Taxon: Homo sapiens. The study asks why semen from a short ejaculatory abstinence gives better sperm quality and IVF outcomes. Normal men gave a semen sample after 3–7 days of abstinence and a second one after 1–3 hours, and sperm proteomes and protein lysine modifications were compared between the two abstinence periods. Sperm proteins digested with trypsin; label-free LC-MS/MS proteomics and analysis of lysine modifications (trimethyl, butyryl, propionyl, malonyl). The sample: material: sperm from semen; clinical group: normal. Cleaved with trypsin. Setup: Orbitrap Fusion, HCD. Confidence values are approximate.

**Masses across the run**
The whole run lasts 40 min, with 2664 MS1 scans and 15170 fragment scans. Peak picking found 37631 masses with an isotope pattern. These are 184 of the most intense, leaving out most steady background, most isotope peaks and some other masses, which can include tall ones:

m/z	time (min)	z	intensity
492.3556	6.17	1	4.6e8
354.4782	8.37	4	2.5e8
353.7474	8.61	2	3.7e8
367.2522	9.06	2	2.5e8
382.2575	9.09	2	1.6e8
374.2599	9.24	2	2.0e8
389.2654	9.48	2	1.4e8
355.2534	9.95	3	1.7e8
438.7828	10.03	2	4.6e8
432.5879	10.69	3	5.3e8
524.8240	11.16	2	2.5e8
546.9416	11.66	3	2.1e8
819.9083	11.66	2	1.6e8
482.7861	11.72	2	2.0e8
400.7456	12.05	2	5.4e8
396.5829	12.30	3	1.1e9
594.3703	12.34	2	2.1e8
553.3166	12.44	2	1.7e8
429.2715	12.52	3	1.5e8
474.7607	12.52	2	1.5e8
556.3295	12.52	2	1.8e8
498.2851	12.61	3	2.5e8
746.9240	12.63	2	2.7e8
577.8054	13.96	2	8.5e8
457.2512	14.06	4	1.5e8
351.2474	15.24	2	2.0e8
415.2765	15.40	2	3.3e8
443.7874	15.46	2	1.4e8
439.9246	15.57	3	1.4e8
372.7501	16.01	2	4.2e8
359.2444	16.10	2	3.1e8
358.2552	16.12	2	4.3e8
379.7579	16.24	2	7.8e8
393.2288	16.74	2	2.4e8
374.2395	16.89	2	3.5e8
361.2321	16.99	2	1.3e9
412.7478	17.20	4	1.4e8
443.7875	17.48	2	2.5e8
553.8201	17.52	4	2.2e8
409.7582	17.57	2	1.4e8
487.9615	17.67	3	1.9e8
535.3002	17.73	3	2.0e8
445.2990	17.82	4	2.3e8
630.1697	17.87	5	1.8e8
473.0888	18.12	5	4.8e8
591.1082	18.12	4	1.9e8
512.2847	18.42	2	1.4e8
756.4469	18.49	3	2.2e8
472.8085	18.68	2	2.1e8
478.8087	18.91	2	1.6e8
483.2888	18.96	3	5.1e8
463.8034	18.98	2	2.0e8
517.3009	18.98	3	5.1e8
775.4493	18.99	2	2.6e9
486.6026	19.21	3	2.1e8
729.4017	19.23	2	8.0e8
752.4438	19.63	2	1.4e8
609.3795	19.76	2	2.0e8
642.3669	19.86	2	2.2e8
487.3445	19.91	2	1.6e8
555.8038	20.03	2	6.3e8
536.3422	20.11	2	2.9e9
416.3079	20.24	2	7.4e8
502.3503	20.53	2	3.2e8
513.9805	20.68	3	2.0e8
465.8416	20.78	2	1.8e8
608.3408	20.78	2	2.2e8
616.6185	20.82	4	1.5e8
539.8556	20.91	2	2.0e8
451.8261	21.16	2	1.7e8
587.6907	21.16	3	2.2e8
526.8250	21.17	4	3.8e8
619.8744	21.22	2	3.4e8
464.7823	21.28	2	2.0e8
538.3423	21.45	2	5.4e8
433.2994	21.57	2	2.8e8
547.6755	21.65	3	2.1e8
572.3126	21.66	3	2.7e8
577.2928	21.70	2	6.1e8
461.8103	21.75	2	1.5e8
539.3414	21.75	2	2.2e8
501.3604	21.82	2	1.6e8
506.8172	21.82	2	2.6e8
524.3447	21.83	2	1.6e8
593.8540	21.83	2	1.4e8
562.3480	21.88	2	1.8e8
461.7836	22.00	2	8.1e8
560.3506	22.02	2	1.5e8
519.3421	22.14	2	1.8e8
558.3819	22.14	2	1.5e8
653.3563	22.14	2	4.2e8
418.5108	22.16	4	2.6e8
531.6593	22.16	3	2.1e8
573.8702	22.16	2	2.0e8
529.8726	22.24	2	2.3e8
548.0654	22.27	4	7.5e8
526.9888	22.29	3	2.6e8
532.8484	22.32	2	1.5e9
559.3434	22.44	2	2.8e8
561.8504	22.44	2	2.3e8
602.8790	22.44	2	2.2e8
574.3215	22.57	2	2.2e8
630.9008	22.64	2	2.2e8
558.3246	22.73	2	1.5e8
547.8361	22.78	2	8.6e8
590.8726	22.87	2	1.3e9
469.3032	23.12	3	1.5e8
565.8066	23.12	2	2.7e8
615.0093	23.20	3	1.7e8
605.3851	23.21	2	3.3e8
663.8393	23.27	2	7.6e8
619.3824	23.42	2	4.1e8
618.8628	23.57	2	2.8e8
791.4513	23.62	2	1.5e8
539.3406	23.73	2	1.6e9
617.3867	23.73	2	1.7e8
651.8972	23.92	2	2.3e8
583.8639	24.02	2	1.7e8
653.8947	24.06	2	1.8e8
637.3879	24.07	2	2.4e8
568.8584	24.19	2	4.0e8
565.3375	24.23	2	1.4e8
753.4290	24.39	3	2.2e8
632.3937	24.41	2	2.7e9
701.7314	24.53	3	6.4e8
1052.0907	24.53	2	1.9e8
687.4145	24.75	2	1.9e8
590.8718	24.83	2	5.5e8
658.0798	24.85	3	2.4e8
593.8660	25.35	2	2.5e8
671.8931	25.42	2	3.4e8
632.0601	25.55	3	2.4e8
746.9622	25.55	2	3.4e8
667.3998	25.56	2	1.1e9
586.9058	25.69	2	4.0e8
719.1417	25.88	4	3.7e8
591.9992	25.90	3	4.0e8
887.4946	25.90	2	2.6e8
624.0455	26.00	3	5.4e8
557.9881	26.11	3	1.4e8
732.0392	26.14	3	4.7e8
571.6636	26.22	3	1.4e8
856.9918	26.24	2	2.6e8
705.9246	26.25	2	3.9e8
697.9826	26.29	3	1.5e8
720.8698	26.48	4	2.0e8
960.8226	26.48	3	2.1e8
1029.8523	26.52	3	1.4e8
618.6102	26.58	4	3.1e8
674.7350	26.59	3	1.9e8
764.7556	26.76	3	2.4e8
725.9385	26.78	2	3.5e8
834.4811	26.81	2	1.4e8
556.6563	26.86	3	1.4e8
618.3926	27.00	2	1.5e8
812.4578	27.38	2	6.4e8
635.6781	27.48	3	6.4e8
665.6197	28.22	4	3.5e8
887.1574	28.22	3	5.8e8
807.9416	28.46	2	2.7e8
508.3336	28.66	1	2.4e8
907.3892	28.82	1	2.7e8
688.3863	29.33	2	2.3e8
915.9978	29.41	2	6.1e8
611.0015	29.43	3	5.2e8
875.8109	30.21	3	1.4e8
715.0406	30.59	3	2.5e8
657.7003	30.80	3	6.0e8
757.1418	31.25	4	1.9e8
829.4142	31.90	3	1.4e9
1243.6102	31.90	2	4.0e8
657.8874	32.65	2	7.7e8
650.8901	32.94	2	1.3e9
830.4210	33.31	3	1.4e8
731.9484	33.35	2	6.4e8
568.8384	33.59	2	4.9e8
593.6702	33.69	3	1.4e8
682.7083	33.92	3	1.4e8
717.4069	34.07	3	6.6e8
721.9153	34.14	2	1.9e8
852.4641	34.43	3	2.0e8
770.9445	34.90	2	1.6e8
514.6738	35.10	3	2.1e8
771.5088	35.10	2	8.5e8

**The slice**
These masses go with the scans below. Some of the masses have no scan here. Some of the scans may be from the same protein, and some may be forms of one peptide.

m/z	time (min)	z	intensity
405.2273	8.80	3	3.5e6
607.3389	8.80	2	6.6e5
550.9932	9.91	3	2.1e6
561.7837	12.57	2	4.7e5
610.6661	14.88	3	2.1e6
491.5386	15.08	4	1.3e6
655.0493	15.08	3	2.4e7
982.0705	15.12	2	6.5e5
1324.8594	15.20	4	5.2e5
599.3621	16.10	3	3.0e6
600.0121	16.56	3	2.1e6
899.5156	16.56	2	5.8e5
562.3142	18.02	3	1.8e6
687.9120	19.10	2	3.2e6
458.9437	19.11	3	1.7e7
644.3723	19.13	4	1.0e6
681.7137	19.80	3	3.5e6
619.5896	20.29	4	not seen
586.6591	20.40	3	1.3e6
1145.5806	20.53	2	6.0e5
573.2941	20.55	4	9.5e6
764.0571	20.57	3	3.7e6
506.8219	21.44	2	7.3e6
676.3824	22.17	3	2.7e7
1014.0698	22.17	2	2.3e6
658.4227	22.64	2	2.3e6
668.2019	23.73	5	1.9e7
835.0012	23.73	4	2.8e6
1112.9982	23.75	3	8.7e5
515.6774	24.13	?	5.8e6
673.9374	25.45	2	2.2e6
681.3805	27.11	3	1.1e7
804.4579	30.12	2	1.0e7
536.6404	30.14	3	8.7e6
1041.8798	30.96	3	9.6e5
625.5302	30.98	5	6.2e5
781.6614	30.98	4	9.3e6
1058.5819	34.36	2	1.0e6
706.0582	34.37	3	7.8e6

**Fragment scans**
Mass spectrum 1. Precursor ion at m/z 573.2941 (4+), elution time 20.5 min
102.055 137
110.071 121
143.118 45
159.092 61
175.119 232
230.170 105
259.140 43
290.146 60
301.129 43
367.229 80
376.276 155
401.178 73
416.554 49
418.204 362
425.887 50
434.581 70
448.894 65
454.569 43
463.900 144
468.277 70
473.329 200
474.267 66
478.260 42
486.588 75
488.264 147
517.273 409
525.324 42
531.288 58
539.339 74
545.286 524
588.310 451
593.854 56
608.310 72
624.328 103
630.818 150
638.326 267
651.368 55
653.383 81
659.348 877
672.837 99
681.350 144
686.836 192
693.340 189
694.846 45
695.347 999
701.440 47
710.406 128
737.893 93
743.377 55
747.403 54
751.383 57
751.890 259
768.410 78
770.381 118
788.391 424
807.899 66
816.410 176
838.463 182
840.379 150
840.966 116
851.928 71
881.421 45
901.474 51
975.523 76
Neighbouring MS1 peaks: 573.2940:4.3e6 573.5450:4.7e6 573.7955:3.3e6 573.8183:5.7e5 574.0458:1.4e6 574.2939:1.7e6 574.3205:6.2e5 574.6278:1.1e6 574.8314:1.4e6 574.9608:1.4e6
Putative peptide: (tmt)-HTLEQHNWNIEAAVQDR (almost certain)
Protein: FAS-associated factor 2 (FAF2, Q96CS3)
Annotated peaks: 102.055 -> imm E | 110.071 -> imm H | 159.092 -> imm W | 175.119 -> y_1+ | 230.170 -> intact tag | 259.140 -> y_4++ | 290.146 -> y_2+ | 301.129 -> NW internal | 367.229 -> b_1+ | 401.178 -> y_3-NH3+ | 418.204 -> y_3+ | 425.887 -> b_8+++ | 463.900 -> b_9+++ | 468.277 -> b_2+ | 488.264 -> b_6++ | 517.273 -> y_4+ | 545.286 -> b_7++ | 588.310 -> y_5+ | 638.326 -> b_8++ | 659.348 -> y_6+ | 686.836 -> b_9-NH3++ | 695.347 -> b_9++ | 710.406 -> b_4+ | 743.377 -> b_10-NH3++ | 751.890 -> b_10++ | 770.381 -> y_7-H2O+ | 788.391 -> y_7+ | 807.899 -> b_11-NH3++ | 816.410 -> b_11++ | 838.463 -> b_5+ | 851.928 -> b_12++ | 901.474 -> y_8+ | 975.523 -> b_6+

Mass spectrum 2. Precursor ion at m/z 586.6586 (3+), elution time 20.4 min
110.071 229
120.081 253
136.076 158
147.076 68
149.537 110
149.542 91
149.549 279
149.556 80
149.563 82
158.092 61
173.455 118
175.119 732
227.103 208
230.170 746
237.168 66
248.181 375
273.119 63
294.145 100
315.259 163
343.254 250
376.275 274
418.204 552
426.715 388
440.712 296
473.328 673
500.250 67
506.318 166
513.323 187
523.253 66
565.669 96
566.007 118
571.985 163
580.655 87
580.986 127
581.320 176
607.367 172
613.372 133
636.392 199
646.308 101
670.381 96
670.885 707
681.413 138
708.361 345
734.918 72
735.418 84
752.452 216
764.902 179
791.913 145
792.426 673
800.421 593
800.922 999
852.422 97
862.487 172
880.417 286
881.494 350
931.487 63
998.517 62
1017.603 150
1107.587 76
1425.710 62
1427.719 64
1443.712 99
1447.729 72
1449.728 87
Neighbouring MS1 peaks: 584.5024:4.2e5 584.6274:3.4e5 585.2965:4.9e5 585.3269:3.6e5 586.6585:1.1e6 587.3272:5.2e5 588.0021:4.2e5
Putative peptide: (tmt)-IYTFNK(tmt)DQDR (almost certain)
Protein: UBX domain-containing protein 6 (UBXN6, Q9BZV1)
Annotated peaks: 120.081 -> imm F | 136.076 -> imm Y | 158.092 -> y_1-NH3+ | 175.119 -> y_1+ | 230.170 -> intact tag | 273.119 -> y_2-NH3+ | 315.259 -> a_1+ | 343.254 -> b_1+ | 418.204 -> y_3+ | 506.318 -> b_2+ | 580.655 -> parent-H2O+++ | 580.986 -> parent-NH3+++ | 581.320 -> parent-NH3+++ iso1 | 607.367 -> b_3+ | 613.372 -> b_6++ | 670.885 -> b_7++ | 708.361 -> y_9++ | 734.918 -> b_8++ | 735.418 -> b_8++ iso1 | 792.426 -> b_9++

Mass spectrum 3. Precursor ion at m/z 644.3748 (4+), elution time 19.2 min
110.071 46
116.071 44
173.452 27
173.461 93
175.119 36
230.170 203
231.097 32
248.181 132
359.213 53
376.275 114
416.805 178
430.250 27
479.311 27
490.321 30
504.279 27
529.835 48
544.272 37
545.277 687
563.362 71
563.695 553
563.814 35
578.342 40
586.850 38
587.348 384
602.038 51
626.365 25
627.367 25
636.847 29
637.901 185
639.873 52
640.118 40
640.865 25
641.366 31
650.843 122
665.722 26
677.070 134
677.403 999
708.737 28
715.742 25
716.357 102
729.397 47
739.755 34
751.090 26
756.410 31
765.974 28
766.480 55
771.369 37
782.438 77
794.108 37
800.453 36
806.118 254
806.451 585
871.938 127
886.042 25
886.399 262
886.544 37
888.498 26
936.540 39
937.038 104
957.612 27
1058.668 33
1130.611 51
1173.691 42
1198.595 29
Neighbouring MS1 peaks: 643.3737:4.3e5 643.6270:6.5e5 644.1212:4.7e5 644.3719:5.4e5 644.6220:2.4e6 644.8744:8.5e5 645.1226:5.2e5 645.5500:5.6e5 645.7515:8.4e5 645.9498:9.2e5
Putative peptide: (tmt)-EADPEDGK(tmt)PVMDK(tmt)VK(tmt) (almost certain)
Protein: Calpastatin (CAST, P20810)
Annotated peaks: 230.170 -> intact tag | 359.213 -> b_1+ | 376.275 -> y_1+ | 416.805 -> y_3++ | 430.250 -> b_2+ | 545.277 -> b_3+ | 563.695 -> y_9+++ | 602.038 -> y_10+++ | 627.367 -> DGK(tmt)P internal | 637.901 -> y_7++ | 639.873 -> parent-H2O++++ | 640.118 -> parent-NH3++++ | 650.843 -> b_8++ | 677.403 -> y_12+++ | 715.742 -> y_13+++ | 756.410 -> PEDGK(tmt) internal | 771.369 -> b_5+ | 800.453 -> PVMDK(tmt) internal | 871.938 -> b_12++ | 886.399 -> b_6+

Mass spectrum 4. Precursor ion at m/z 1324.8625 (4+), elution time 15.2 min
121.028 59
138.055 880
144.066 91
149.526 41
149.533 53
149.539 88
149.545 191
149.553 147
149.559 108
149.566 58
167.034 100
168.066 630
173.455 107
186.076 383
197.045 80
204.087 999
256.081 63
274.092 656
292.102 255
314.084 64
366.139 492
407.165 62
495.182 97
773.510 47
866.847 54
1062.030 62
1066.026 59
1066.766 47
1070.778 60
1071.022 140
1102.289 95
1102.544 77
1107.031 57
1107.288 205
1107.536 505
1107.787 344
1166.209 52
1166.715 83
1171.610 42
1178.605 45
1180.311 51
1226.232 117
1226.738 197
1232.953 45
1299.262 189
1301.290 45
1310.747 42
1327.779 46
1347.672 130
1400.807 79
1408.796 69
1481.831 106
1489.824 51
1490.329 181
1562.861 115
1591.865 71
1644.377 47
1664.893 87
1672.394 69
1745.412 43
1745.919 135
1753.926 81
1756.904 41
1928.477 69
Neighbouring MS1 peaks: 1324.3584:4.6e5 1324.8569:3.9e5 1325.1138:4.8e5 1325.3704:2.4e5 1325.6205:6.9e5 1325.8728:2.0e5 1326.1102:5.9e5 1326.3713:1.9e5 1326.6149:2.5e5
Putative peptide: no reliable match

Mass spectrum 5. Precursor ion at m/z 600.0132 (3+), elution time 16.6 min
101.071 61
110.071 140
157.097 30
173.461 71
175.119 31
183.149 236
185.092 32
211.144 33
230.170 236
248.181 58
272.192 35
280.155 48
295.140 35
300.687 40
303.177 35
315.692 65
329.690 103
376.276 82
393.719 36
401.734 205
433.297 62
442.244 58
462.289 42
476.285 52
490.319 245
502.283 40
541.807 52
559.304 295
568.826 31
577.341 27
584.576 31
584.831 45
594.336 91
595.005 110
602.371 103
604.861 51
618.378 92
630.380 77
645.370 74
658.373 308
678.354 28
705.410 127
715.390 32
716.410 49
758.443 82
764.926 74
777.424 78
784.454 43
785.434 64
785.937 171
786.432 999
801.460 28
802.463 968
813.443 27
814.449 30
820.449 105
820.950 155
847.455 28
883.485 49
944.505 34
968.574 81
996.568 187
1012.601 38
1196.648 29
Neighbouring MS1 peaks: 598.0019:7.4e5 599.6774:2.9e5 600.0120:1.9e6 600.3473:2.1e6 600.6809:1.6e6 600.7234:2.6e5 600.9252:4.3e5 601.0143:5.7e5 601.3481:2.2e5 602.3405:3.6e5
Putative peptide: (tmt)-SQGGVQPIPSQGGK(tmt) (almost certain)
Protein: Constitutive coactivator of PPAR-gamma-like protein 1 (FAM120A, Q9NZB2)
Annotated peaks: 101.071 -> imm Q | 157.097 -> GV internal | 183.149 -> PI-CO internal | 185.092 -> PS internal | 211.144 -> PI internal | 230.170 -> intact tag | 376.276 -> y_1+ | 401.734 -> y_6++ | 433.297 -> y_2+ | 490.319 -> y_3+ | 502.283 -> b_3+ | 559.304 -> b_4+ | 594.336 -> parent-NH3+++ | 618.378 -> y_4+ | 630.380 -> a_5+ | 658.373 -> b_5+ | 705.410 -> y_5+ | 784.454 -> y_6-H2O+ | 785.434 -> y_6-NH3+ | 786.432 -> b_6+ | 802.463 -> y_6+ | 883.485 -> b_7+ | 968.574 -> a_8+ | 996.568 -> b_8+ | 1012.601 -> y_8+

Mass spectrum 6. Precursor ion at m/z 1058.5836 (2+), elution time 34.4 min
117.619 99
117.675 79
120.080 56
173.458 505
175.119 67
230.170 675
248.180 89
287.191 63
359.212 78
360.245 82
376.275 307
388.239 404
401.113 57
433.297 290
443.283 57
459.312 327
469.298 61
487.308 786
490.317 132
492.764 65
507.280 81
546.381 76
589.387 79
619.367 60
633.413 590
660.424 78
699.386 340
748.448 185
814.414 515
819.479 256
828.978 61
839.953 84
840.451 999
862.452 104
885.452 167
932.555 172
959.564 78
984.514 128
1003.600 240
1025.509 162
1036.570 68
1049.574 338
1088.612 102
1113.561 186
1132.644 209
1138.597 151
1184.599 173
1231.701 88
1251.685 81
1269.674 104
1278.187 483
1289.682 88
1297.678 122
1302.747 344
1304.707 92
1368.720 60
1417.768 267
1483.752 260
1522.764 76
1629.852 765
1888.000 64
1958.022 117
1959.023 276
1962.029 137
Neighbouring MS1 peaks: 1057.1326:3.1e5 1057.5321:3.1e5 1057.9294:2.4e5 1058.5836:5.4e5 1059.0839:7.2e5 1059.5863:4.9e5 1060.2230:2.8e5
Putative peptide: (tmt)-GTVPDDAVEALADSLGK(tmt) (almost certain)
Protein: Calpastatin (CAST, P20810)
Annotated peaks: 230.170 -> intact tag | 287.191 -> b_1+ | 360.245 -> a_2+ | 376.275 -> y_1+ | 388.239 -> b_2+ | 433.297 -> y_2+ | 459.312 -> a_3+ | 469.298 -> b_3-H2O+ | 487.308 -> b_3+ | 546.381 -> y_3+ | 633.413 -> y_4+ | 699.386 -> b_5+ | 814.414 -> b_6+ | 819.479 -> y_6+ | 885.452 -> b_7+ | 932.555 -> y_7+ | 984.514 -> b_8+ | 1003.600 -> y_8+ | 1049.574 -> parent-H2O++ | 1113.561 -> b_9+ | 1132.644 -> y_9+ | 1184.599 -> b_10+ | 1231.701 -> y_10+ | 1297.678 -> b_11+ | 1302.747 -> y_11+ | 1368.720 -> b_12+ | 1417.768 -> y_12+ | 1483.752 -> b_13+ | 1629.852 -> y_14+

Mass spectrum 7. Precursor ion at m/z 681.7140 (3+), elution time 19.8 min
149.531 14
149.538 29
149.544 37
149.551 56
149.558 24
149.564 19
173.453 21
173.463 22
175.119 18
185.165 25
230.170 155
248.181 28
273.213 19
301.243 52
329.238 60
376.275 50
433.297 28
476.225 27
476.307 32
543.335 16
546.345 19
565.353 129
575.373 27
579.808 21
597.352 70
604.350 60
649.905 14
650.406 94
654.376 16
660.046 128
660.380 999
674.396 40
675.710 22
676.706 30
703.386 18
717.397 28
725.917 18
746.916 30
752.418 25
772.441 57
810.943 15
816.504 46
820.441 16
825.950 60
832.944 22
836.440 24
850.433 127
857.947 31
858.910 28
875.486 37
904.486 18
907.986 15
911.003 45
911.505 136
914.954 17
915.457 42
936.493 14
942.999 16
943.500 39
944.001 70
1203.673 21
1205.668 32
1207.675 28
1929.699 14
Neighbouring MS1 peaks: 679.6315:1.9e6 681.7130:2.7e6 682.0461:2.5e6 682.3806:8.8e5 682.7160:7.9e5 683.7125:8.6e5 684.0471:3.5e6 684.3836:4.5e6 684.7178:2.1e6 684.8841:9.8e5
Putative peptide: (tmt)-VFVC(cam)DK(tmt)PESM(ox)K(tmt) (almost certain)
Protein: Calmin (CLMN, Q96JQ2)
Annotated peaks: 230.170 -> intact tag | 301.243 -> a_1+ | 329.238 -> b_1+ | 376.275 -> y_1+ | 476.307 -> b_2+ | 546.345 -> y_3-CH4SO+ | 565.353 -> y_6-CH4SO++ | 575.373 -> b_3+ | 597.352 -> y_6++ | 604.350 -> b_6++ | 660.380 -> parent-CH4SO+++ | 675.710 -> parent-H2O+++ | 717.397 -> b_8++ | 772.441 -> y_5-CH4SO+ | 825.950 -> y_10-CH4SO++ | 836.440 -> y_5+ | 850.433 -> b_5+ | 857.947 -> y_10++

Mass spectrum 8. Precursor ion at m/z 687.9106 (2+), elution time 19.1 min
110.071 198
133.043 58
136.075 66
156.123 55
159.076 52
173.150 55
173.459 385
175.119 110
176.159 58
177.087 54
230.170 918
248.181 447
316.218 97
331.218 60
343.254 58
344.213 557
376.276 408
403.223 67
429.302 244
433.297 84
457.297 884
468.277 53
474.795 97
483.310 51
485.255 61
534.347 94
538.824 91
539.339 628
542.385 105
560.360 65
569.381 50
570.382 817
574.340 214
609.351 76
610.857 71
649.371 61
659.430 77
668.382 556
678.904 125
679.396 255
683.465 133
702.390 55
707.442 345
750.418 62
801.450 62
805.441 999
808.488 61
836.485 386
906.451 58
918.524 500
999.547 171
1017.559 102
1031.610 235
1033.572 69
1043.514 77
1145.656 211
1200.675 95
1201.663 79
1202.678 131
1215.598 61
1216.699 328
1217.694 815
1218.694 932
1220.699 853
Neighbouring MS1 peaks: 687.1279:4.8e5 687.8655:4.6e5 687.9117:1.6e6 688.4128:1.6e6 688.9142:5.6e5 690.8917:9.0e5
Putative peptide: (tmt)-NLLHEYK(tmt) (almost certain)
Protein: Calmin (CLMN, Q96JQ2)
Annotated peaks: 110.071 -> imm H | 136.075 -> imm Y | 230.170 -> intact tag | 316.218 -> a_1+ | 344.213 -> b_1+ | 376.276 -> y_1+ | 403.223 -> y_4++ | 429.302 -> a_2+ | 457.297 -> b_2+ | 539.339 -> y_2+ | 542.385 -> a_3+ | 570.382 -> b_3+ | 668.382 -> y_3+ | 678.904 -> parent-H2O++ | 679.396 -> parent-NH3++ | 707.442 -> b_4+ | 805.441 -> y_4+ | 808.488 -> a_5+ | 836.485 -> b_5+ | 918.524 -> y_5+ | 999.547 -> b_6+ | 1031.610 -> y_6+

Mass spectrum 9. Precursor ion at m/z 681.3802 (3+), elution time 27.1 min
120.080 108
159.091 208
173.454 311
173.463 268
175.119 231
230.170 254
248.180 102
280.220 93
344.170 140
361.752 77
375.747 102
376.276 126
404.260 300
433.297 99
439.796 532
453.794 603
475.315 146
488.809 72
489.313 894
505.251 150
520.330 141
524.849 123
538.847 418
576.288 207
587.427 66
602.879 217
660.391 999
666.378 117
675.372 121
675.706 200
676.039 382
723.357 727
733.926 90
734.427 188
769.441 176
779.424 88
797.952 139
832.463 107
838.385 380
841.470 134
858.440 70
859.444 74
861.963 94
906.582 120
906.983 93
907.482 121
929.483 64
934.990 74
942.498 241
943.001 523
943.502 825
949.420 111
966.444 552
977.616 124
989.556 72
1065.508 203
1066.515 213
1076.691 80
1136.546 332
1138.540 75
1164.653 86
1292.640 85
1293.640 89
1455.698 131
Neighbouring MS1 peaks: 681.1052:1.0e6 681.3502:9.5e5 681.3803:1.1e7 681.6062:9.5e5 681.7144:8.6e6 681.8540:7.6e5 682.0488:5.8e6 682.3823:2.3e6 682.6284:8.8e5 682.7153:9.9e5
Putative peptide: (tmt)-K(tmt)YGVAVQDFAGSWR (almost certain)
Protein: Calmin (CLMN, Q96JQ2)
Annotated peaks: 120.080 -> imm F | 159.091 -> imm W | 175.119 -> y_1+ | 230.170 -> intact tag | 344.170 -> y_2-NH3+ | 375.747 -> b_2++ | 404.260 -> b_3++ | 453.794 -> b_4++ | 489.313 -> b_5++ | 505.251 -> y_4+ | 538.847 -> b_6++ | 576.288 -> y_5+ | 587.427 -> b_1+ | 602.879 -> b_7++ | 660.391 -> b_8++ | 675.372 -> parent-H2O+++ | 675.706 -> parent-NH3+++ | 676.039 -> parent-NH3+++ iso1 | 723.357 -> y_6+ | 733.926 -> b_9++ | 769.441 -> b_10++ | 797.952 -> b_11++ | 832.463 -> b_12-H2O++ | 838.385 -> y_7+ | 841.470 -> b_12++ | 906.582 -> b_4+ | 949.420 -> y_8-NH3+ | 966.444 -> y_8+ | 977.616 -> b_5+ | 1065.508 -> y_9+ | 1066.515 -> y_9+ iso1 | 1076.691 -> b_6+ | 1136.546 -> y_10+ | 1292.640 -> y_12+ | 1293.640 -> y_12+ iso1 | 1455.698 -> y_13+
Likely interfering peptide: (tmt)-EVPSSEAAEDVM(ox)VAAPLVC(cam)SGK(tmt)/4 at m/z 680.85, with 376.276 -> y_1+ | 433.297 -> y_2+ | 520.330 -> y_3+ | 779.424 -> y_5+ | 858.440 -> b_6+ | 929.483 -> b_7+

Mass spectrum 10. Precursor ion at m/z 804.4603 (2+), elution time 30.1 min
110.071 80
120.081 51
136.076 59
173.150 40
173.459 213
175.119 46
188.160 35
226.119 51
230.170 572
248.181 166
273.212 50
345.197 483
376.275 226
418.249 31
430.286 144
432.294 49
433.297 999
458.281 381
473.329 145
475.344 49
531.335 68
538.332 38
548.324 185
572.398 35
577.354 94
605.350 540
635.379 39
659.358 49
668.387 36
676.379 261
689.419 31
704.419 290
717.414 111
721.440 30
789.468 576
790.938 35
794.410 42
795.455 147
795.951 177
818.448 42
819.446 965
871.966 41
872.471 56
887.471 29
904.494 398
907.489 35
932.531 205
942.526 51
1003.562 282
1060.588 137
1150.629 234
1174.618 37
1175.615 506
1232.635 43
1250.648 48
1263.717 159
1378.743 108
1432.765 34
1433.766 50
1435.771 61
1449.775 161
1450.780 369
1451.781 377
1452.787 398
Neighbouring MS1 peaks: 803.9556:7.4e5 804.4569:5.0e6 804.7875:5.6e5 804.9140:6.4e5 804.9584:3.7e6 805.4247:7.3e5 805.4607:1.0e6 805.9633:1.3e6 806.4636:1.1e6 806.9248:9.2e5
Putative peptide: (tmt)-DLFVDIQDGK(tmt) (almost certain)
Protein: Calmin (CLMN, Q96JQ2)
Annotated peaks: 120.081 -> imm F | 230.170 -> intact tag | 345.197 -> b_1+ | 376.275 -> y_1+ | 430.286 -> a_2+ | 433.297 -> y_2+ | 458.281 -> b_2+ | 548.324 -> y_3+ | 577.354 -> a_3+ | 605.350 -> b_3+ | 659.358 -> y_4-NH3+ | 676.379 -> y_4+ | 704.419 -> b_4+ | 789.468 -> y_5+ | 795.455 -> parent-H2O++ | 795.951 -> parent-NH3++ | 819.446 -> b_5+ | 887.471 -> y_6-NH3+ | 904.494 -> y_6+ | 932.531 -> b_6+ | 1003.562 -> y_7+ | 1060.588 -> b_7+ | 1150.629 -> y_8+ | 1175.615 -> b_8+ | 1232.635 -> b_9+ | 1263.717 -> y_9+

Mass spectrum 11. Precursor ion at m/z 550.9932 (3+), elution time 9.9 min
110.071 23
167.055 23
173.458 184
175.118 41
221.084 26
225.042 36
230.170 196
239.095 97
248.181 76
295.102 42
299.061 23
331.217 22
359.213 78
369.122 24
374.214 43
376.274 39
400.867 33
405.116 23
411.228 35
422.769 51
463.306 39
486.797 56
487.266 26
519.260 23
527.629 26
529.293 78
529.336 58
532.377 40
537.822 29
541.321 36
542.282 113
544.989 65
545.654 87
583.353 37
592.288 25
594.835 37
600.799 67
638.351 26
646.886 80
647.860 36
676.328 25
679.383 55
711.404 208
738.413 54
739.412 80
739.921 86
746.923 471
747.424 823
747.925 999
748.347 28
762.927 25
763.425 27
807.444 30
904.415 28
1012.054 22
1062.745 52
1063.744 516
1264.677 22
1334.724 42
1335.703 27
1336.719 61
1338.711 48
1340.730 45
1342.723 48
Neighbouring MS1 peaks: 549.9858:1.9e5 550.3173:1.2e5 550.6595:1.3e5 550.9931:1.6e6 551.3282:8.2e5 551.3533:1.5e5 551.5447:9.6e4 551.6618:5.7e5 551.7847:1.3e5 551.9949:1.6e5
Putative peptide: (tmt)-EQK(tmt)QESSK(tmt) (highly likely)
Protein: Calmin (CLMN, Q96JQ2)
Annotated peaks: 230.170 -> intact tag | 331.217 -> a_1+ | 359.213 -> b_1+ | 376.274 -> y_1+ | 422.769 -> b_3++ | 463.306 -> y_2+ | 486.797 -> b_4++ | 487.266 -> b_2+ | 544.989 -> parent-H2O+++ | 594.835 -> b_6++ | 638.351 -> b_7++ | 646.886 -> y_7++ | 679.383 -> y_4+ | 807.444 -> y_5+

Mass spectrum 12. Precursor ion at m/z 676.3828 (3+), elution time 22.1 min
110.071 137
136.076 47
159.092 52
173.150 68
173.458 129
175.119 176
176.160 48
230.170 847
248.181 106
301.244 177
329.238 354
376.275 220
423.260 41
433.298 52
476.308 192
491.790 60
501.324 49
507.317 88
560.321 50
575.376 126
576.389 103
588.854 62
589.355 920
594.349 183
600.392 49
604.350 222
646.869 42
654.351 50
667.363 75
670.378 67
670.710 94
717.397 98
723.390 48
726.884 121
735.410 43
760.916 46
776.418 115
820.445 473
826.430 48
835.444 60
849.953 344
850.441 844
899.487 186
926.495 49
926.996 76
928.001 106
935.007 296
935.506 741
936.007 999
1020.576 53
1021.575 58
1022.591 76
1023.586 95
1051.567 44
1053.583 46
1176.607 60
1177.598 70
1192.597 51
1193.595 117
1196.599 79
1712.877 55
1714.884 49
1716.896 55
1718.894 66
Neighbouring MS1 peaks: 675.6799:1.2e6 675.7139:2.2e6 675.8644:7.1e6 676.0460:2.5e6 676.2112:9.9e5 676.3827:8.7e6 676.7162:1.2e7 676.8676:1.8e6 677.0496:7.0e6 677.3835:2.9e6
Against scan 7, the neutral mass is about 15.99 Da lighter. Shared peaks include scan 7's b_1+, b_2+, b_3+, b_5+, b_6++, b_8++ and y_1+. Moved by the same mass, divided by the ion's charge: that scan's y_5+ to 820.445, y_6++ to 589.355, y_10++ to 849.953.
Putative peptide: (tmt)-VFVC(cam)DK(tmt)PESMK(tmt) (almost certain)
Protein: Calmin (CLMN, Q96JQ2)
Annotated peaks: 230.170 -> intact tag | 301.244 -> a_1+ | 329.238 -> b_1+ | 376.275 -> y_1+ | 476.308 -> b_2+ | 507.317 -> y_2+ | 575.376 -> b_3+ | 589.355 -> y_6++ | 594.349 -> y_3+ | 604.350 -> b_6++ | 646.869 -> y_7++ | 670.378 -> parent-H2O+++ | 670.710 -> parent-NH3+++ | 717.397 -> b_8++ | 723.390 -> y_4+ | 726.884 -> y_8++ | 735.410 -> b_4+ | 760.916 -> b_9++ | 776.418 -> y_9++ | 820.445 -> y_5+ | 826.430 -> b_10++ | 849.953 -> y_10++ | 850.441 -> b_5+

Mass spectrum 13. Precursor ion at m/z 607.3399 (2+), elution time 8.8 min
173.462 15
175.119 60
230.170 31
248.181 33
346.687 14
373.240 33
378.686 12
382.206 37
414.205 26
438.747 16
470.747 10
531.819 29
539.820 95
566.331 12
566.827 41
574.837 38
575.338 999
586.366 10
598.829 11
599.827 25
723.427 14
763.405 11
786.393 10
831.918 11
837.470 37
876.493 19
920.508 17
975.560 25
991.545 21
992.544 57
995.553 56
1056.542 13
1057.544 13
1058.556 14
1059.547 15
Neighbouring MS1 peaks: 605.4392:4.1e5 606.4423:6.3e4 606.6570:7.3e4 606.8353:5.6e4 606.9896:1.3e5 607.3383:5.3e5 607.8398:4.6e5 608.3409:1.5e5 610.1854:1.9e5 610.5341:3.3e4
Putative peptide: (tmt)-M(ox)NHQALVR (highly likely)
Protein: Golgi-resident adenosine 3',5'-bisphosphate 3'-phosphatase (BPNT2, Q9NX62)
Annotated peaks: 175.119 -> y_1+ | 230.170 -> intact tag | 378.686 -> b_4++ | 414.205 -> b_5++ | 470.747 -> b_6++ | 575.338 -> parent-CH4SO++ | 586.366 -> y_5+ | 598.829 -> parent-NH3++ | 723.427 -> y_6+ | 763.405 -> b_5-CH4SO+ | 837.470 -> y_7+ | 876.493 -> b_6-CH4SO+ | 975.560 -> b_7-CH4SO+

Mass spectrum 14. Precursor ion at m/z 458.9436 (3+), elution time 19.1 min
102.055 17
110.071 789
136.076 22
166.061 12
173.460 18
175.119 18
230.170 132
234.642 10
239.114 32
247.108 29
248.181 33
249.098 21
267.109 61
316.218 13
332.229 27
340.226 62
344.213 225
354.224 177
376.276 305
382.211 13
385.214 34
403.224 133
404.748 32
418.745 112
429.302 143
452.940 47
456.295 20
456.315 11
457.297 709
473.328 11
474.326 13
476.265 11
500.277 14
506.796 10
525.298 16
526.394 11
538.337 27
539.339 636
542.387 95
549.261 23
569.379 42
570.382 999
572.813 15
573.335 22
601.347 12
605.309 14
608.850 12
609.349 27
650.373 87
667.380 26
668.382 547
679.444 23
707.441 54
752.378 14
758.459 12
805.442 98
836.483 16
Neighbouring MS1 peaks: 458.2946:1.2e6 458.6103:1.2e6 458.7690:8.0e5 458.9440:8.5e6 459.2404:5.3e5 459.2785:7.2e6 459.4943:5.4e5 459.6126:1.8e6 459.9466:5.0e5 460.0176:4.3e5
The same neutral mass as scan 8, at another charge and at about the same time. The peaks in common include scan 8's b_3+, b_4+, b_5+, y_1+, y_2+, y_3+, y_4+ and y_4++.
Putative peptide: (tmt)-NLLHEYK(tmt) (almost certain)
Protein: Calmin (CLMN, Q96JQ2)
Annotated peaks: 102.055 -> imm E | 110.071 -> imm H | 136.076 -> imm Y | 230.170 -> intact tag | 239.114 -> HE-CO internal | 249.098 -> HE-H2O internal | 267.109 -> HE internal | 316.218 -> a_1+ | 344.213 -> b_1+ | 354.224 -> b_4++ | 376.276 -> y_1+ | 403.224 -> y_4++ | 418.745 -> b_5++ | 429.302 -> a_2+ | 452.940 -> parent-H2O+++ | 457.297 -> b_2+ | 500.277 -> b_6++ | 539.339 -> y_2+ | 542.387 -> a_3+ | 570.382 -> b_3+ | 650.373 -> y_3-H2O+ | 668.382 -> y_3+ | 679.444 -> a_4+ | 707.441 -> b_4+ | 805.442 -> y_4+ | 836.483 -> b_5+

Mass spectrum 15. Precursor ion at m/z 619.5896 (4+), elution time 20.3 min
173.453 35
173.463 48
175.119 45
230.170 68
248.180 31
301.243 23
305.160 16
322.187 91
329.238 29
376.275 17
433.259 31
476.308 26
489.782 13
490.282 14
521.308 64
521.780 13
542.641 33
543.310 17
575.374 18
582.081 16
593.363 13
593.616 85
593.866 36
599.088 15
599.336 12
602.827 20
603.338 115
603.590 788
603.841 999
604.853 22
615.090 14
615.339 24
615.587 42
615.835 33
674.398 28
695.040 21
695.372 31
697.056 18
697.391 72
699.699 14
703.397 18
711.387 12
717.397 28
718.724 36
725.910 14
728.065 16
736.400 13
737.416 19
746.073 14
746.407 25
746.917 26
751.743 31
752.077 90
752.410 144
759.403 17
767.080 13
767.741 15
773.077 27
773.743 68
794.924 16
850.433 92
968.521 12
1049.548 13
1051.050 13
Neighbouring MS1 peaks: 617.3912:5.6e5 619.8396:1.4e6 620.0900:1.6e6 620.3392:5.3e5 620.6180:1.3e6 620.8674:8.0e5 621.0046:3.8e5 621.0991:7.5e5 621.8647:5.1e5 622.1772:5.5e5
Against scan 7, the neutral mass is about 432.21 Da heavier. Shared peaks include scan 7's b_1+, b_2+, b_3+, b_5+ and b_8++.
Putative peptide: (tmt)-VFVC(cam)DK(tmt)PESM(ox)K(tmt)EFR (almost certain)
Protein: Calmin (CLMN, Q96JQ2)
Annotated peaks: 175.119 -> y_1+ | 230.170 -> intact tag | 301.243 -> a_1+ | 305.160 -> y_2-NH3+ | 322.187 -> y_2+ | 329.238 -> b_1+ | 476.308 -> b_2+ | 489.782 -> y_6-CH4SO++ | 490.282 -> y_6-CH4SO++ iso1 | 521.780 -> y_6++ | 542.641 -> y_9+++ | 575.374 -> b_3+ | 603.590 -> parent-CH4SO++++ | 603.841 -> parent-CH4SO++++ iso1 | 615.090 -> parent-H2O++++ | 615.339 -> parent-H2O++++ iso1 | 615.587 -> parent-H2O++++ iso2 | 615.835 -> parent-H2O++++ iso3 | 717.397 -> b_8++ | 718.724 -> b_12+++ | 767.741 -> b_13+++ | 850.433 -> b_5+

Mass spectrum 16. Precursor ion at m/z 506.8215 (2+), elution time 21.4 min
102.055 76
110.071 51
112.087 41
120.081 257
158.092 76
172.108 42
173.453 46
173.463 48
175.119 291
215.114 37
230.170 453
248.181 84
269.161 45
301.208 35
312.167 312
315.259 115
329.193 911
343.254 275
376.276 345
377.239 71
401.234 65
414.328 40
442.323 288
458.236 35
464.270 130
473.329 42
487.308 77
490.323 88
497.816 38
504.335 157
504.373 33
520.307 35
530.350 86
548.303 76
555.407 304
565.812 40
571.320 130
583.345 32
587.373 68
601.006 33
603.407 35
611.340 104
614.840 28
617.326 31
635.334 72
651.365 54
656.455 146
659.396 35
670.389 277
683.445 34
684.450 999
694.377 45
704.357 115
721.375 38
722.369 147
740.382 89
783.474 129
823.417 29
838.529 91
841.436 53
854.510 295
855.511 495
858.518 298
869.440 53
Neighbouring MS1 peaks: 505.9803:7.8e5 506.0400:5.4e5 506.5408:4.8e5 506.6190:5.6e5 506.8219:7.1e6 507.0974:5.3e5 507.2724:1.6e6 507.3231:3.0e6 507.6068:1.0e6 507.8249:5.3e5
Putative peptide: (tmt)-LVLEPGR (almost certain)
Protein: Serine/threonine-protein kinase TBK1 (TBK1, Q9UHD2)
Annotated peaks: 102.055 -> imm E | 112.087 -> imm R-NH3 | 158.092 -> y_1-NH3+ | 175.119 -> y_1+ | 215.114 -> y_2-NH3+ | 230.170 -> intact tag | 312.167 -> y_3-NH3+ | 315.259 -> a_1+ | 329.193 -> y_3+ | 343.254 -> b_1+ | 414.328 -> a_2+ | 442.323 -> b_2+ | 458.236 -> y_4+ | 497.816 -> parent-H2O++ | 555.407 -> b_3+ | 571.320 -> y_5+ | 656.455 -> a_4+ | 670.389 -> y_6+ | 684.450 -> b_4+ | 838.529 -> b_6+
Likely interfering peptide: (tmt)-GNFSSFM(ox)QK(tmt)/3 at m/z 507.27, with 376.276 -> y_1+ | 401.234 -> b_2+ | 504.335 -> y_2+ | 548.303 -> b_3+ | 635.334 -> b_4+ | 651.365 -> y_3+ | 722.369 -> b_5+ | 869.440 -> b_6+

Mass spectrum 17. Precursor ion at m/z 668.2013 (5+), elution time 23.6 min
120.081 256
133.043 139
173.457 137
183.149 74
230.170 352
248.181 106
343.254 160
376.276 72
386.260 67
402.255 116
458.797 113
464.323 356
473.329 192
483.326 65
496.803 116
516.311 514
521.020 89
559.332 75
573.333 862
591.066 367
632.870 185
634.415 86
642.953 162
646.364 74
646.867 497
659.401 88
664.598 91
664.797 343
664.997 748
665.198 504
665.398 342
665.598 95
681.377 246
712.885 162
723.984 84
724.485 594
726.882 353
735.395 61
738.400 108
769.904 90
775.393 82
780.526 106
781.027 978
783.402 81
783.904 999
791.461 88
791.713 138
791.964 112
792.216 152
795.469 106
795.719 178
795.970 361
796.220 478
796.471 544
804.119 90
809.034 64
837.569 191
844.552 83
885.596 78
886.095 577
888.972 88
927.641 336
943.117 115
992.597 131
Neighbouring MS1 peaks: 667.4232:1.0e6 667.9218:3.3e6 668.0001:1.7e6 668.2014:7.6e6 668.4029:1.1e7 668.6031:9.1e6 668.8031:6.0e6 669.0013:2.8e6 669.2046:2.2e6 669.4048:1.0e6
Putative peptide: (tmt)-SK(tmt)ELDNFC(cam)NPIIYK(tmt)PK(tmt)PK(tmt) (almost certain)
Protein: Heat shock 70 kDa protein 4L (HSPA4L, O95757)
Annotated peaks: 120.081 -> imm F | 133.043 -> imm C(cam) | 230.170 -> intact tag | 376.276 -> y_1+ | 402.255 -> b_3++ | 458.797 -> b_4++ | 464.323 -> y_4++ | 473.329 -> y_2+ | 483.326 -> y_6+++ | 516.311 -> b_5++ | 521.020 -> y_7+++ | 573.333 -> b_6++ | 591.066 -> y_9+++ | 634.415 -> IYK(tmt) internal | 642.953 -> y_5++ | 646.867 -> b_7++ | 664.598 -> parent-H2O^5 | 664.797 -> parent-NH3^5 | 664.997 -> parent-NH3^5 iso1 | 665.198 -> parent-NH3^5 iso2 | 665.398 -> parent-NH3^5 iso3 | 724.485 -> y_6++ | 726.882 -> b_8++ | 775.393 -> b_9-NH3++ | 781.027 -> y_7++ | 783.904 -> b_9++ | 804.119 -> b_14+++ | 837.569 -> y_8++ | 844.552 -> PIIYK(tmt) internal | 886.095 -> y_9++ | 888.972 -> b_11++ | 927.641 -> y_4+ | 943.117 -> y_10++

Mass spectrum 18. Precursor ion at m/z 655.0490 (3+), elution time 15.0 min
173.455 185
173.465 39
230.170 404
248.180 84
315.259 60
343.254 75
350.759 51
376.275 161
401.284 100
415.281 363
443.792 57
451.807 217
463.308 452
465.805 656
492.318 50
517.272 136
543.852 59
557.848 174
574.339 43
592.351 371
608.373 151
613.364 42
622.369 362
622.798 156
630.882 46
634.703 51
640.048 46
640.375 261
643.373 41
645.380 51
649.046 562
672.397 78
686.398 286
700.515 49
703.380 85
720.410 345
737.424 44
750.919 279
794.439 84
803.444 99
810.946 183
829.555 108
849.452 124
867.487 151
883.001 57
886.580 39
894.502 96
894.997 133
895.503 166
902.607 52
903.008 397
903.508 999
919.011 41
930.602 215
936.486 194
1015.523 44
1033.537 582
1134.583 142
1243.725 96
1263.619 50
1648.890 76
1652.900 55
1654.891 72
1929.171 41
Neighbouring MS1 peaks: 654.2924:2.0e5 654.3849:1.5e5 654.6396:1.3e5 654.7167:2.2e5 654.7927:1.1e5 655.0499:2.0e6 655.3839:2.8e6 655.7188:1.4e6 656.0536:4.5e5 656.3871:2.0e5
Putative peptide: (tmt)-IK(tmt)ETPSEQESK(tmt) (almost certain)
Protein: Calmin (CLMN, Q96JQ2)
Annotated peaks: 230.170 -> intact tag | 315.259 -> a_1+ | 343.254 -> b_1+ | 350.759 -> b_2++ | 376.275 -> y_1+ | 415.281 -> b_3++ | 463.308 -> y_2+ | 465.805 -> b_4++ | 517.272 -> y_7++ | 557.848 -> b_6++ | 574.339 -> y_3-H2O+ | 592.351 -> y_3+ | 613.364 -> b_7-H2O++ | 622.369 -> b_7++ | 649.046 -> parent-H2O+++ | 686.398 -> b_8++ | 700.515 -> b_2+ | 703.380 -> y_4-NH3+ | 720.410 -> y_4+ | 750.919 -> b_9++ | 794.439 -> b_10++ | 810.946 -> y_10++ | 829.555 -> b_3+ | 849.452 -> y_5+ | 902.607 -> a_4+ | 930.602 -> b_4+ | 936.486 -> y_6+ | 1015.523 -> y_7-H2O+ | 1033.537 -> y_7+ | 1134.583 -> y_8+ | 1243.725 -> b_7+ | 1263.619 -> y_9+

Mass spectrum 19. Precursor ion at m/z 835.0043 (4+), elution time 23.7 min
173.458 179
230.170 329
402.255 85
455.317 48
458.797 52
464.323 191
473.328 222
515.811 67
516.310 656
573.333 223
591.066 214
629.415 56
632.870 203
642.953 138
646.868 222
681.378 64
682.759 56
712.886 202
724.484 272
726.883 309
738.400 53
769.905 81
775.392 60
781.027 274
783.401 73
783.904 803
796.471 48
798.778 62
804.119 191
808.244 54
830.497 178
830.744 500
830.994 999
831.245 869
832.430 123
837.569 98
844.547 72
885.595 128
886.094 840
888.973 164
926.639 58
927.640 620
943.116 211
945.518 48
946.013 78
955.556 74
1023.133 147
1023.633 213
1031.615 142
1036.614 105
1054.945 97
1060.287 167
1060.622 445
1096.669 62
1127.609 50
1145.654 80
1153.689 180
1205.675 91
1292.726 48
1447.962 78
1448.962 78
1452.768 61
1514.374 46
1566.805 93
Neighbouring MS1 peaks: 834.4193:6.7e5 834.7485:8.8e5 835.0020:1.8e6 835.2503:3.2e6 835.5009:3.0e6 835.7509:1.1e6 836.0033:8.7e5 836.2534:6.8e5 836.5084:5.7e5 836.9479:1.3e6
The same neutral mass as scan 17, at another charge and at about the same time. The peaks in common include that scan's y_4++, y_5++, y_6++, y_7++, y_8++, y_9++, y_9+++ and y_10++.
Putative peptide: (tmt)-SK(tmt)ELDNFC(cam)NPIIYK(tmt)PK(tmt)PK(tmt) (highly likely)
Protein: Heat shock 70 kDa protein 4L (HSPA4L, O95757)
Annotated peaks: 230.170 -> intact tag | 402.255 -> b_3++ | 455.317 -> y_2-H2O+ | 458.797 -> b_4++ | 464.323 -> y_4++ | 473.328 -> y_2+ | 516.310 -> b_5++ | 573.333 -> b_6++ | 591.066 -> y_9+++ | 642.953 -> y_5++ | 646.868 -> b_7++ | 724.484 -> y_6++ | 726.883 -> b_8++ | 775.392 -> b_9-NH3++ | 781.027 -> y_7++ | 783.904 -> b_9++ | 804.119 -> b_14+++ | 830.497 -> parent-H2O++++ | 830.744 -> parent-NH3++++ | 830.994 -> parent-NH3++++ iso1 | 831.245 -> parent-NH3++++ iso2 | 832.430 -> b_10++ | 837.569 -> y_8++ | 844.547 -> PIIYK(tmt) internal | 886.094 -> y_9++ | 888.973 -> b_11++ | 927.640 -> y_4+ | 943.116 -> y_10++ | 945.518 -> b_12++ | 946.013 -> b_12++ iso1 | 955.556 -> b_16+++ | 1023.133 -> y_11++ | 1023.633 -> y_11++ iso1 | 1031.615 -> b_5+ | 1096.669 -> y_12++ | 1145.654 -> b_6+ | 1153.689 -> y_13++ | 1205.675 -> b_14++ | 1292.726 -> b_7+ | 1447.962 -> y_6+ | 1448.962 -> y_6+ iso1 | 1452.768 -> b_8+ | 1566.805 -> b_9+

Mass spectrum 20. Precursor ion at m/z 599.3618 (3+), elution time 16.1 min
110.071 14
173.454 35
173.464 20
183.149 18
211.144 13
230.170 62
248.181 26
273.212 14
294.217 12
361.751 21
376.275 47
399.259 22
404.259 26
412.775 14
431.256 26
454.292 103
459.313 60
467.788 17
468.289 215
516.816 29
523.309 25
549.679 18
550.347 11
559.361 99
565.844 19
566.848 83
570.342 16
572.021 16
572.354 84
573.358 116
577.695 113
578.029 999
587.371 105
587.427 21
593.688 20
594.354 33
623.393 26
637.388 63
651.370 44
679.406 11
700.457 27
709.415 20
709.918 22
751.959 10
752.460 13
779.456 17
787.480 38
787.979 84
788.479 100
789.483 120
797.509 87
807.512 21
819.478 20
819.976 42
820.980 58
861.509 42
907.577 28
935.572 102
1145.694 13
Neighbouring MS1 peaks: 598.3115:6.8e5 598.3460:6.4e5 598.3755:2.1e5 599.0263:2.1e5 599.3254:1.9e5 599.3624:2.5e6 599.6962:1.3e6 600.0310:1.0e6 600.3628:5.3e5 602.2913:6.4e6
Putative peptide: (tmt)-K(tmt)YGQPIQM(ox)K(tmt) (almost certain)
Protein: Heat shock 70 kDa protein 4L (HSPA4L, O95757)
Annotated peaks: 230.170 -> intact tag | 294.217 -> b_1++ | 376.275 -> y_1+ | 399.259 -> y_5-CH4SO++ | 404.259 -> b_3++ | 431.256 -> y_5++ | 459.313 -> y_2-CH4SO+ | 468.289 -> b_4++ | 516.816 -> b_5++ | 523.309 -> y_2+ | 573.358 -> b_6++ | 578.029 -> parent-CH4SO+++ | 587.371 -> y_3-CH4SO+ | 587.427 -> b_1+ | 593.688 -> parent-NH3+++ | 637.388 -> b_7++ | 651.370 -> y_3+ | 700.457 -> y_4-CH4SO+ | 797.509 -> y_5-CH4SO+ | 807.512 -> b_3+ | 861.509 -> y_5+ | 907.577 -> a_4+ | 935.572 -> b_4+

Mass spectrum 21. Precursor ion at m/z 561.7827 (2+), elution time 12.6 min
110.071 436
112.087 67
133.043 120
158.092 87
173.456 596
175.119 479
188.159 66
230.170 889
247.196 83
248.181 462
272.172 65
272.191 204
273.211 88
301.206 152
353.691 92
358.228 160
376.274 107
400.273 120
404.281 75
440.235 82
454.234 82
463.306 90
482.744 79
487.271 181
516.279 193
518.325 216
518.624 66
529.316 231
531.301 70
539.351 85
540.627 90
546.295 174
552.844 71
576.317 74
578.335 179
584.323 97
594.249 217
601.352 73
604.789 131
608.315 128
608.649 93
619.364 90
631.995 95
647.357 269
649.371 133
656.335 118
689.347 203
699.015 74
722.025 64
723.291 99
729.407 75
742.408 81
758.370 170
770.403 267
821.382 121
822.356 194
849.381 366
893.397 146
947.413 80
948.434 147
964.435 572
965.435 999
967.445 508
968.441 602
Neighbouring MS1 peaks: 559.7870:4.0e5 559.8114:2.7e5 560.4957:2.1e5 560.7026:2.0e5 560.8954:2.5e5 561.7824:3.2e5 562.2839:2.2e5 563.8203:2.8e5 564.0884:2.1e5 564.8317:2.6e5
Putative peptide: (tmt)-AVEC(cam)C(cam)VR (almost certain)
Protein: Amyloid protein-binding protein 2 (APPBP2, Q92624)
Annotated peaks: 112.087 -> imm R-NH3 | 133.043 -> imm C(cam) | 158.092 -> y_1-NH3+ | 175.119 -> y_1+ | 230.170 -> intact tag | 273.211 -> a_1+ | 301.206 -> b_1+ | 400.273 -> b_2+ | 529.316 -> b_3+ | 594.249 -> y_4+ | 689.347 -> b_4+ | 723.291 -> y_5+ | 821.382 -> a_5+ | 822.356 -> y_6+ | 849.381 -> b_5+ | 948.434 -> b_6+

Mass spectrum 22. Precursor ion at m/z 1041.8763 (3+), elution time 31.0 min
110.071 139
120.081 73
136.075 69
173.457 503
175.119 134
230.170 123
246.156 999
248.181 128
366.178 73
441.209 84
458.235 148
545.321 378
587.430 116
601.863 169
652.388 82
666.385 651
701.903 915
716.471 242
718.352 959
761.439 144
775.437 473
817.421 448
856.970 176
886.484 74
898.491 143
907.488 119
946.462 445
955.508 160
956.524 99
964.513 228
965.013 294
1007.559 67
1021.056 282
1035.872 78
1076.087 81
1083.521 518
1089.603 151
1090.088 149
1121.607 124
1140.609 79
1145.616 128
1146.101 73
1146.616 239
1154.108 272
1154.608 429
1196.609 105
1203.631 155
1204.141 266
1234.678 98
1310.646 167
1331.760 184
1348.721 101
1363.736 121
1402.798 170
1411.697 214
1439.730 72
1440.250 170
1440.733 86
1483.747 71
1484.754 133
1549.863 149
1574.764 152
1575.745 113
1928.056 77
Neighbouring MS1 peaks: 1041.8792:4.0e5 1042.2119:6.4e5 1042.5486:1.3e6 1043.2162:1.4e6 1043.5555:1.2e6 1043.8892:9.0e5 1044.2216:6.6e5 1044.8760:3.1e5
Putative peptide: (tmt)-K(tmt)EPFELEAFYTNLHEVPYPDAR (almost certain)
Protein: Heat shock 70 kDa protein 4L (HSPA4L, O95757)
Annotated peaks: 110.071 -> imm H | 120.081 -> imm F | 136.075 -> imm Y | 175.119 -> y_1+ | 230.170 -> intact tag | 246.156 -> y_2+ | 366.178 -> HEV internal | 441.209 -> y_4-NH3+ | 458.235 -> y_4+ | 545.321 -> b_5++ | 587.430 -> b_1+ | 601.863 -> b_6++ | 666.385 -> b_7++ | 701.903 -> b_8++ | 716.471 -> b_2+ | 718.352 -> y_6+ | 775.437 -> b_9++ | 817.421 -> y_7+ | 856.970 -> b_10++ | 898.491 -> b_11-H2O++ | 907.488 -> b_11++ | 946.462 -> y_8+ | 955.508 -> b_12-H2O++ | 964.513 -> b_12++ | 965.013 -> b_12++ iso1 | 1021.056 -> b_13++ | 1035.872 -> parent-H2O+++ | 1083.521 -> y_9+ | 1154.108 -> b_15++ | 1154.608 -> b_15++ iso1 | 1196.609 -> y_10+ | 1203.631 -> b_16++ | 1204.141 -> b_16++ iso1 | 1310.646 -> y_11+ | 1331.760 -> b_7+ | 1402.798 -> b_8+ | 1411.697 -> y_12+ | 1439.730 -> b_20++ | 1549.863 -> b_9+ | 1574.764 -> y_13+

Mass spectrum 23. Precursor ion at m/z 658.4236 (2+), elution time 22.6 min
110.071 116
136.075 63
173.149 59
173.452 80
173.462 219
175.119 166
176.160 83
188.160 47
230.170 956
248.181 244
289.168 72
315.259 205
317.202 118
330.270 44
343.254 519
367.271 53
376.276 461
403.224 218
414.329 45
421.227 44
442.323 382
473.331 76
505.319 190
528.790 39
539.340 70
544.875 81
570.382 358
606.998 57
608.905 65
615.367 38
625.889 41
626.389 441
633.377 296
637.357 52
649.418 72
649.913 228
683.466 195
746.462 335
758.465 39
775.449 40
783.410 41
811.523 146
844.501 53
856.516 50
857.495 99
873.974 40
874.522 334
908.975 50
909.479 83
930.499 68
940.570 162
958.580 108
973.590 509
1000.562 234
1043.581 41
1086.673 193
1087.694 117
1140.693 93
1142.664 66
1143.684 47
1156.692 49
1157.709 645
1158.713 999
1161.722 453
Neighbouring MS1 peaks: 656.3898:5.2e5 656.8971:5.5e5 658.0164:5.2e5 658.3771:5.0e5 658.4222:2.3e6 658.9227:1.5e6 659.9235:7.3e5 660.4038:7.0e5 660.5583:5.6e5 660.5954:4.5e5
Putative peptide: (tmt)-LVQLQEK(tmt) (highly likely); or (tmt)-IVQLQEK(tmt) (less likely)
Protein: FK506-binding protein 15 (FKBP15, Q5T1M5) (or a close relative)
Annotated peaks for the leading candidate: 230.170 -> intact tag | 315.259 -> a_1+ | 343.254 -> b_1+ | 376.276 -> y_1+ | 414.329 -> a_2+ | 442.323 -> b_2+ | 505.319 -> y_2+ | 570.382 -> b_3+ | 615.367 -> y_3-H2O+ | 633.377 -> y_3+ | 649.418 -> parent-H2O++ | 649.913 -> parent-NH3++ | 683.466 -> b_4+ | 746.462 -> y_4+ | 811.523 -> b_5+ | 856.516 -> y_5-H2O+ | 857.495 -> y_5-NH3+ | 874.522 -> y_5+ | 940.570 -> b_6+ | 973.590 -> y_6+

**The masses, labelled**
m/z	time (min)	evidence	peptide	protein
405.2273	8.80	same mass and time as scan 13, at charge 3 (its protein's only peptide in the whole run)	(tmt)-M(ox)NHQALVR	BPNT2 (rests on one peptide)
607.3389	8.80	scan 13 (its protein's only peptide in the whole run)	(tmt)-M(ox)NHQALVR	BPNT2 (rests on one peptide)
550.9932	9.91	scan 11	(tmt)-EQK(tmt)QESSK(tmt)	CLMN
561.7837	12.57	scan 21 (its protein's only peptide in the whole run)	(tmt)-AVEC(cam)C(cam)VR	APPBP2 (rests on one peptide)
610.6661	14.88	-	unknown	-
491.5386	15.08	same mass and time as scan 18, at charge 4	(tmt)-IK(tmt)ETPSEQESK(tmt)	CLMN
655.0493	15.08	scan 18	(tmt)-IK(tmt)ETPSEQESK(tmt)	CLMN
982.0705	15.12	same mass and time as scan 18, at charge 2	(tmt)-IK(tmt)ETPSEQESK(tmt)	CLMN
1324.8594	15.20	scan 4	unknown	-
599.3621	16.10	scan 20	(tmt)-K(tmt)YGQPIQM(ox)K(tmt)	HSPA4L
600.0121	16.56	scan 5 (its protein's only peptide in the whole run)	(tmt)-SQGGVQPIPSQGGK(tmt)	FAM120A (rests on one peptide)
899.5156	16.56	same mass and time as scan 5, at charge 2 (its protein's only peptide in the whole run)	(tmt)-SQGGVQPIPSQGGK(tmt)	FAM120A (rests on one peptide)
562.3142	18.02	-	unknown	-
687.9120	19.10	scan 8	(tmt)-NLLHEYK(tmt)	CLMN
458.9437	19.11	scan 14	(tmt)-NLLHEYK(tmt)	CLMN
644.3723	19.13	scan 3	(tmt)-EADPEDGK(tmt)PVMDK(tmt)VK(tmt)	CAST
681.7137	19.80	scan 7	(tmt)-VFVC(cam)DK(tmt)PESM(ox)K(tmt)	CLMN
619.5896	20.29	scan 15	(tmt)-VFVC(cam)DK(tmt)PESM(ox)K(tmt)EFR	CLMN
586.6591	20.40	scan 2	(tmt)-IYTFNK(tmt)DQDR	UBXN6
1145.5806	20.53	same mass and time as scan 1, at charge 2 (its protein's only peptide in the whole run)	(tmt)-HTLEQHNWNIEAAVQDR	FAF2 (rests on one peptide)
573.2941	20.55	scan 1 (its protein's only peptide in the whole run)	(tmt)-HTLEQHNWNIEAAVQDR	FAF2 (rests on one peptide)
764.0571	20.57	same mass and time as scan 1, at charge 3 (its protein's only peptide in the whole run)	(tmt)-HTLEQHNWNIEAAVQDR	FAF2 (rests on one peptide)
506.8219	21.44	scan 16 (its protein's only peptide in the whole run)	(tmt)-LVLEPGR	TBK1 (rests on one peptide)
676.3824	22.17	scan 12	(tmt)-VFVC(cam)DK(tmt)PESMK(tmt)	CLMN
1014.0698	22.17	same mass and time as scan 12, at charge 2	(tmt)-VFVC(cam)DK(tmt)PESMK(tmt)	CLMN
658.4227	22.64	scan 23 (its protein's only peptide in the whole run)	(tmt)-LVQLQEK(tmt)	FKBP15 (or a close relative) (rests on one peptide)
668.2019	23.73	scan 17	(tmt)-SK(tmt)ELDNFC(cam)NPIIYK(tmt)PK(tmt)PK(tmt)	HSPA4L
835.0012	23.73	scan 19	(tmt)-SK(tmt)ELDNFC(cam)NPIIYK(tmt)PK(tmt)PK(tmt)	HSPA4L
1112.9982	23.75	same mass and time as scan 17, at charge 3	(tmt)-SK(tmt)ELDNFC(cam)NPIIYK(tmt)PK(tmt)PK(tmt)	HSPA4L
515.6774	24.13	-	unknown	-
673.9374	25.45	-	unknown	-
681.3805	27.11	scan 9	(tmt)-K(tmt)YGVAVQDFAGSWR	CLMN
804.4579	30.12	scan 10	(tmt)-DLFVDIQDGK(tmt)	CLMN
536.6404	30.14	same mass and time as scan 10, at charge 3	(tmt)-DLFVDIQDGK(tmt)	CLMN
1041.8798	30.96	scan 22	(tmt)-K(tmt)EPFELEAFYTNLHEVPYPDAR	HSPA4L
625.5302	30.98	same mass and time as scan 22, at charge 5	(tmt)-K(tmt)EPFELEAFYTNLHEVPYPDAR	HSPA4L
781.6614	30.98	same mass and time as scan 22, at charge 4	(tmt)-K(tmt)EPFELEAFYTNLHEVPYPDAR	HSPA4L
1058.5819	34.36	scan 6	(tmt)-GTVPDDAVEALADSLGK(tmt)	CAST
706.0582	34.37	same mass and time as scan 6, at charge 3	(tmt)-GTVPDDAVEALADSLGK(tmt)	CAST

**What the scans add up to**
- Scans 3 and 6: 2 peptides of Calpastatin (CAST, P20810). These scans cover residues 427-443 and 445-459 of its 708 residues.
- Scans 7, 8, 9, 10, 11, 12, 14, 15 and 18: 7 peptides of Calmin (CLMN, Q96JQ2). These scans cover residues 57-66, 79-85, 203-216, 314-324, 350-363 and 473-480 of its 1002 residues.
- Scans 17, 19, 20 and 22: 3 peptides of Heat shock 70 kDa protein 4L (HSPA4L, O95757). These scans cover residues 437-458, 683-691 and 775-792 of its 839 residues.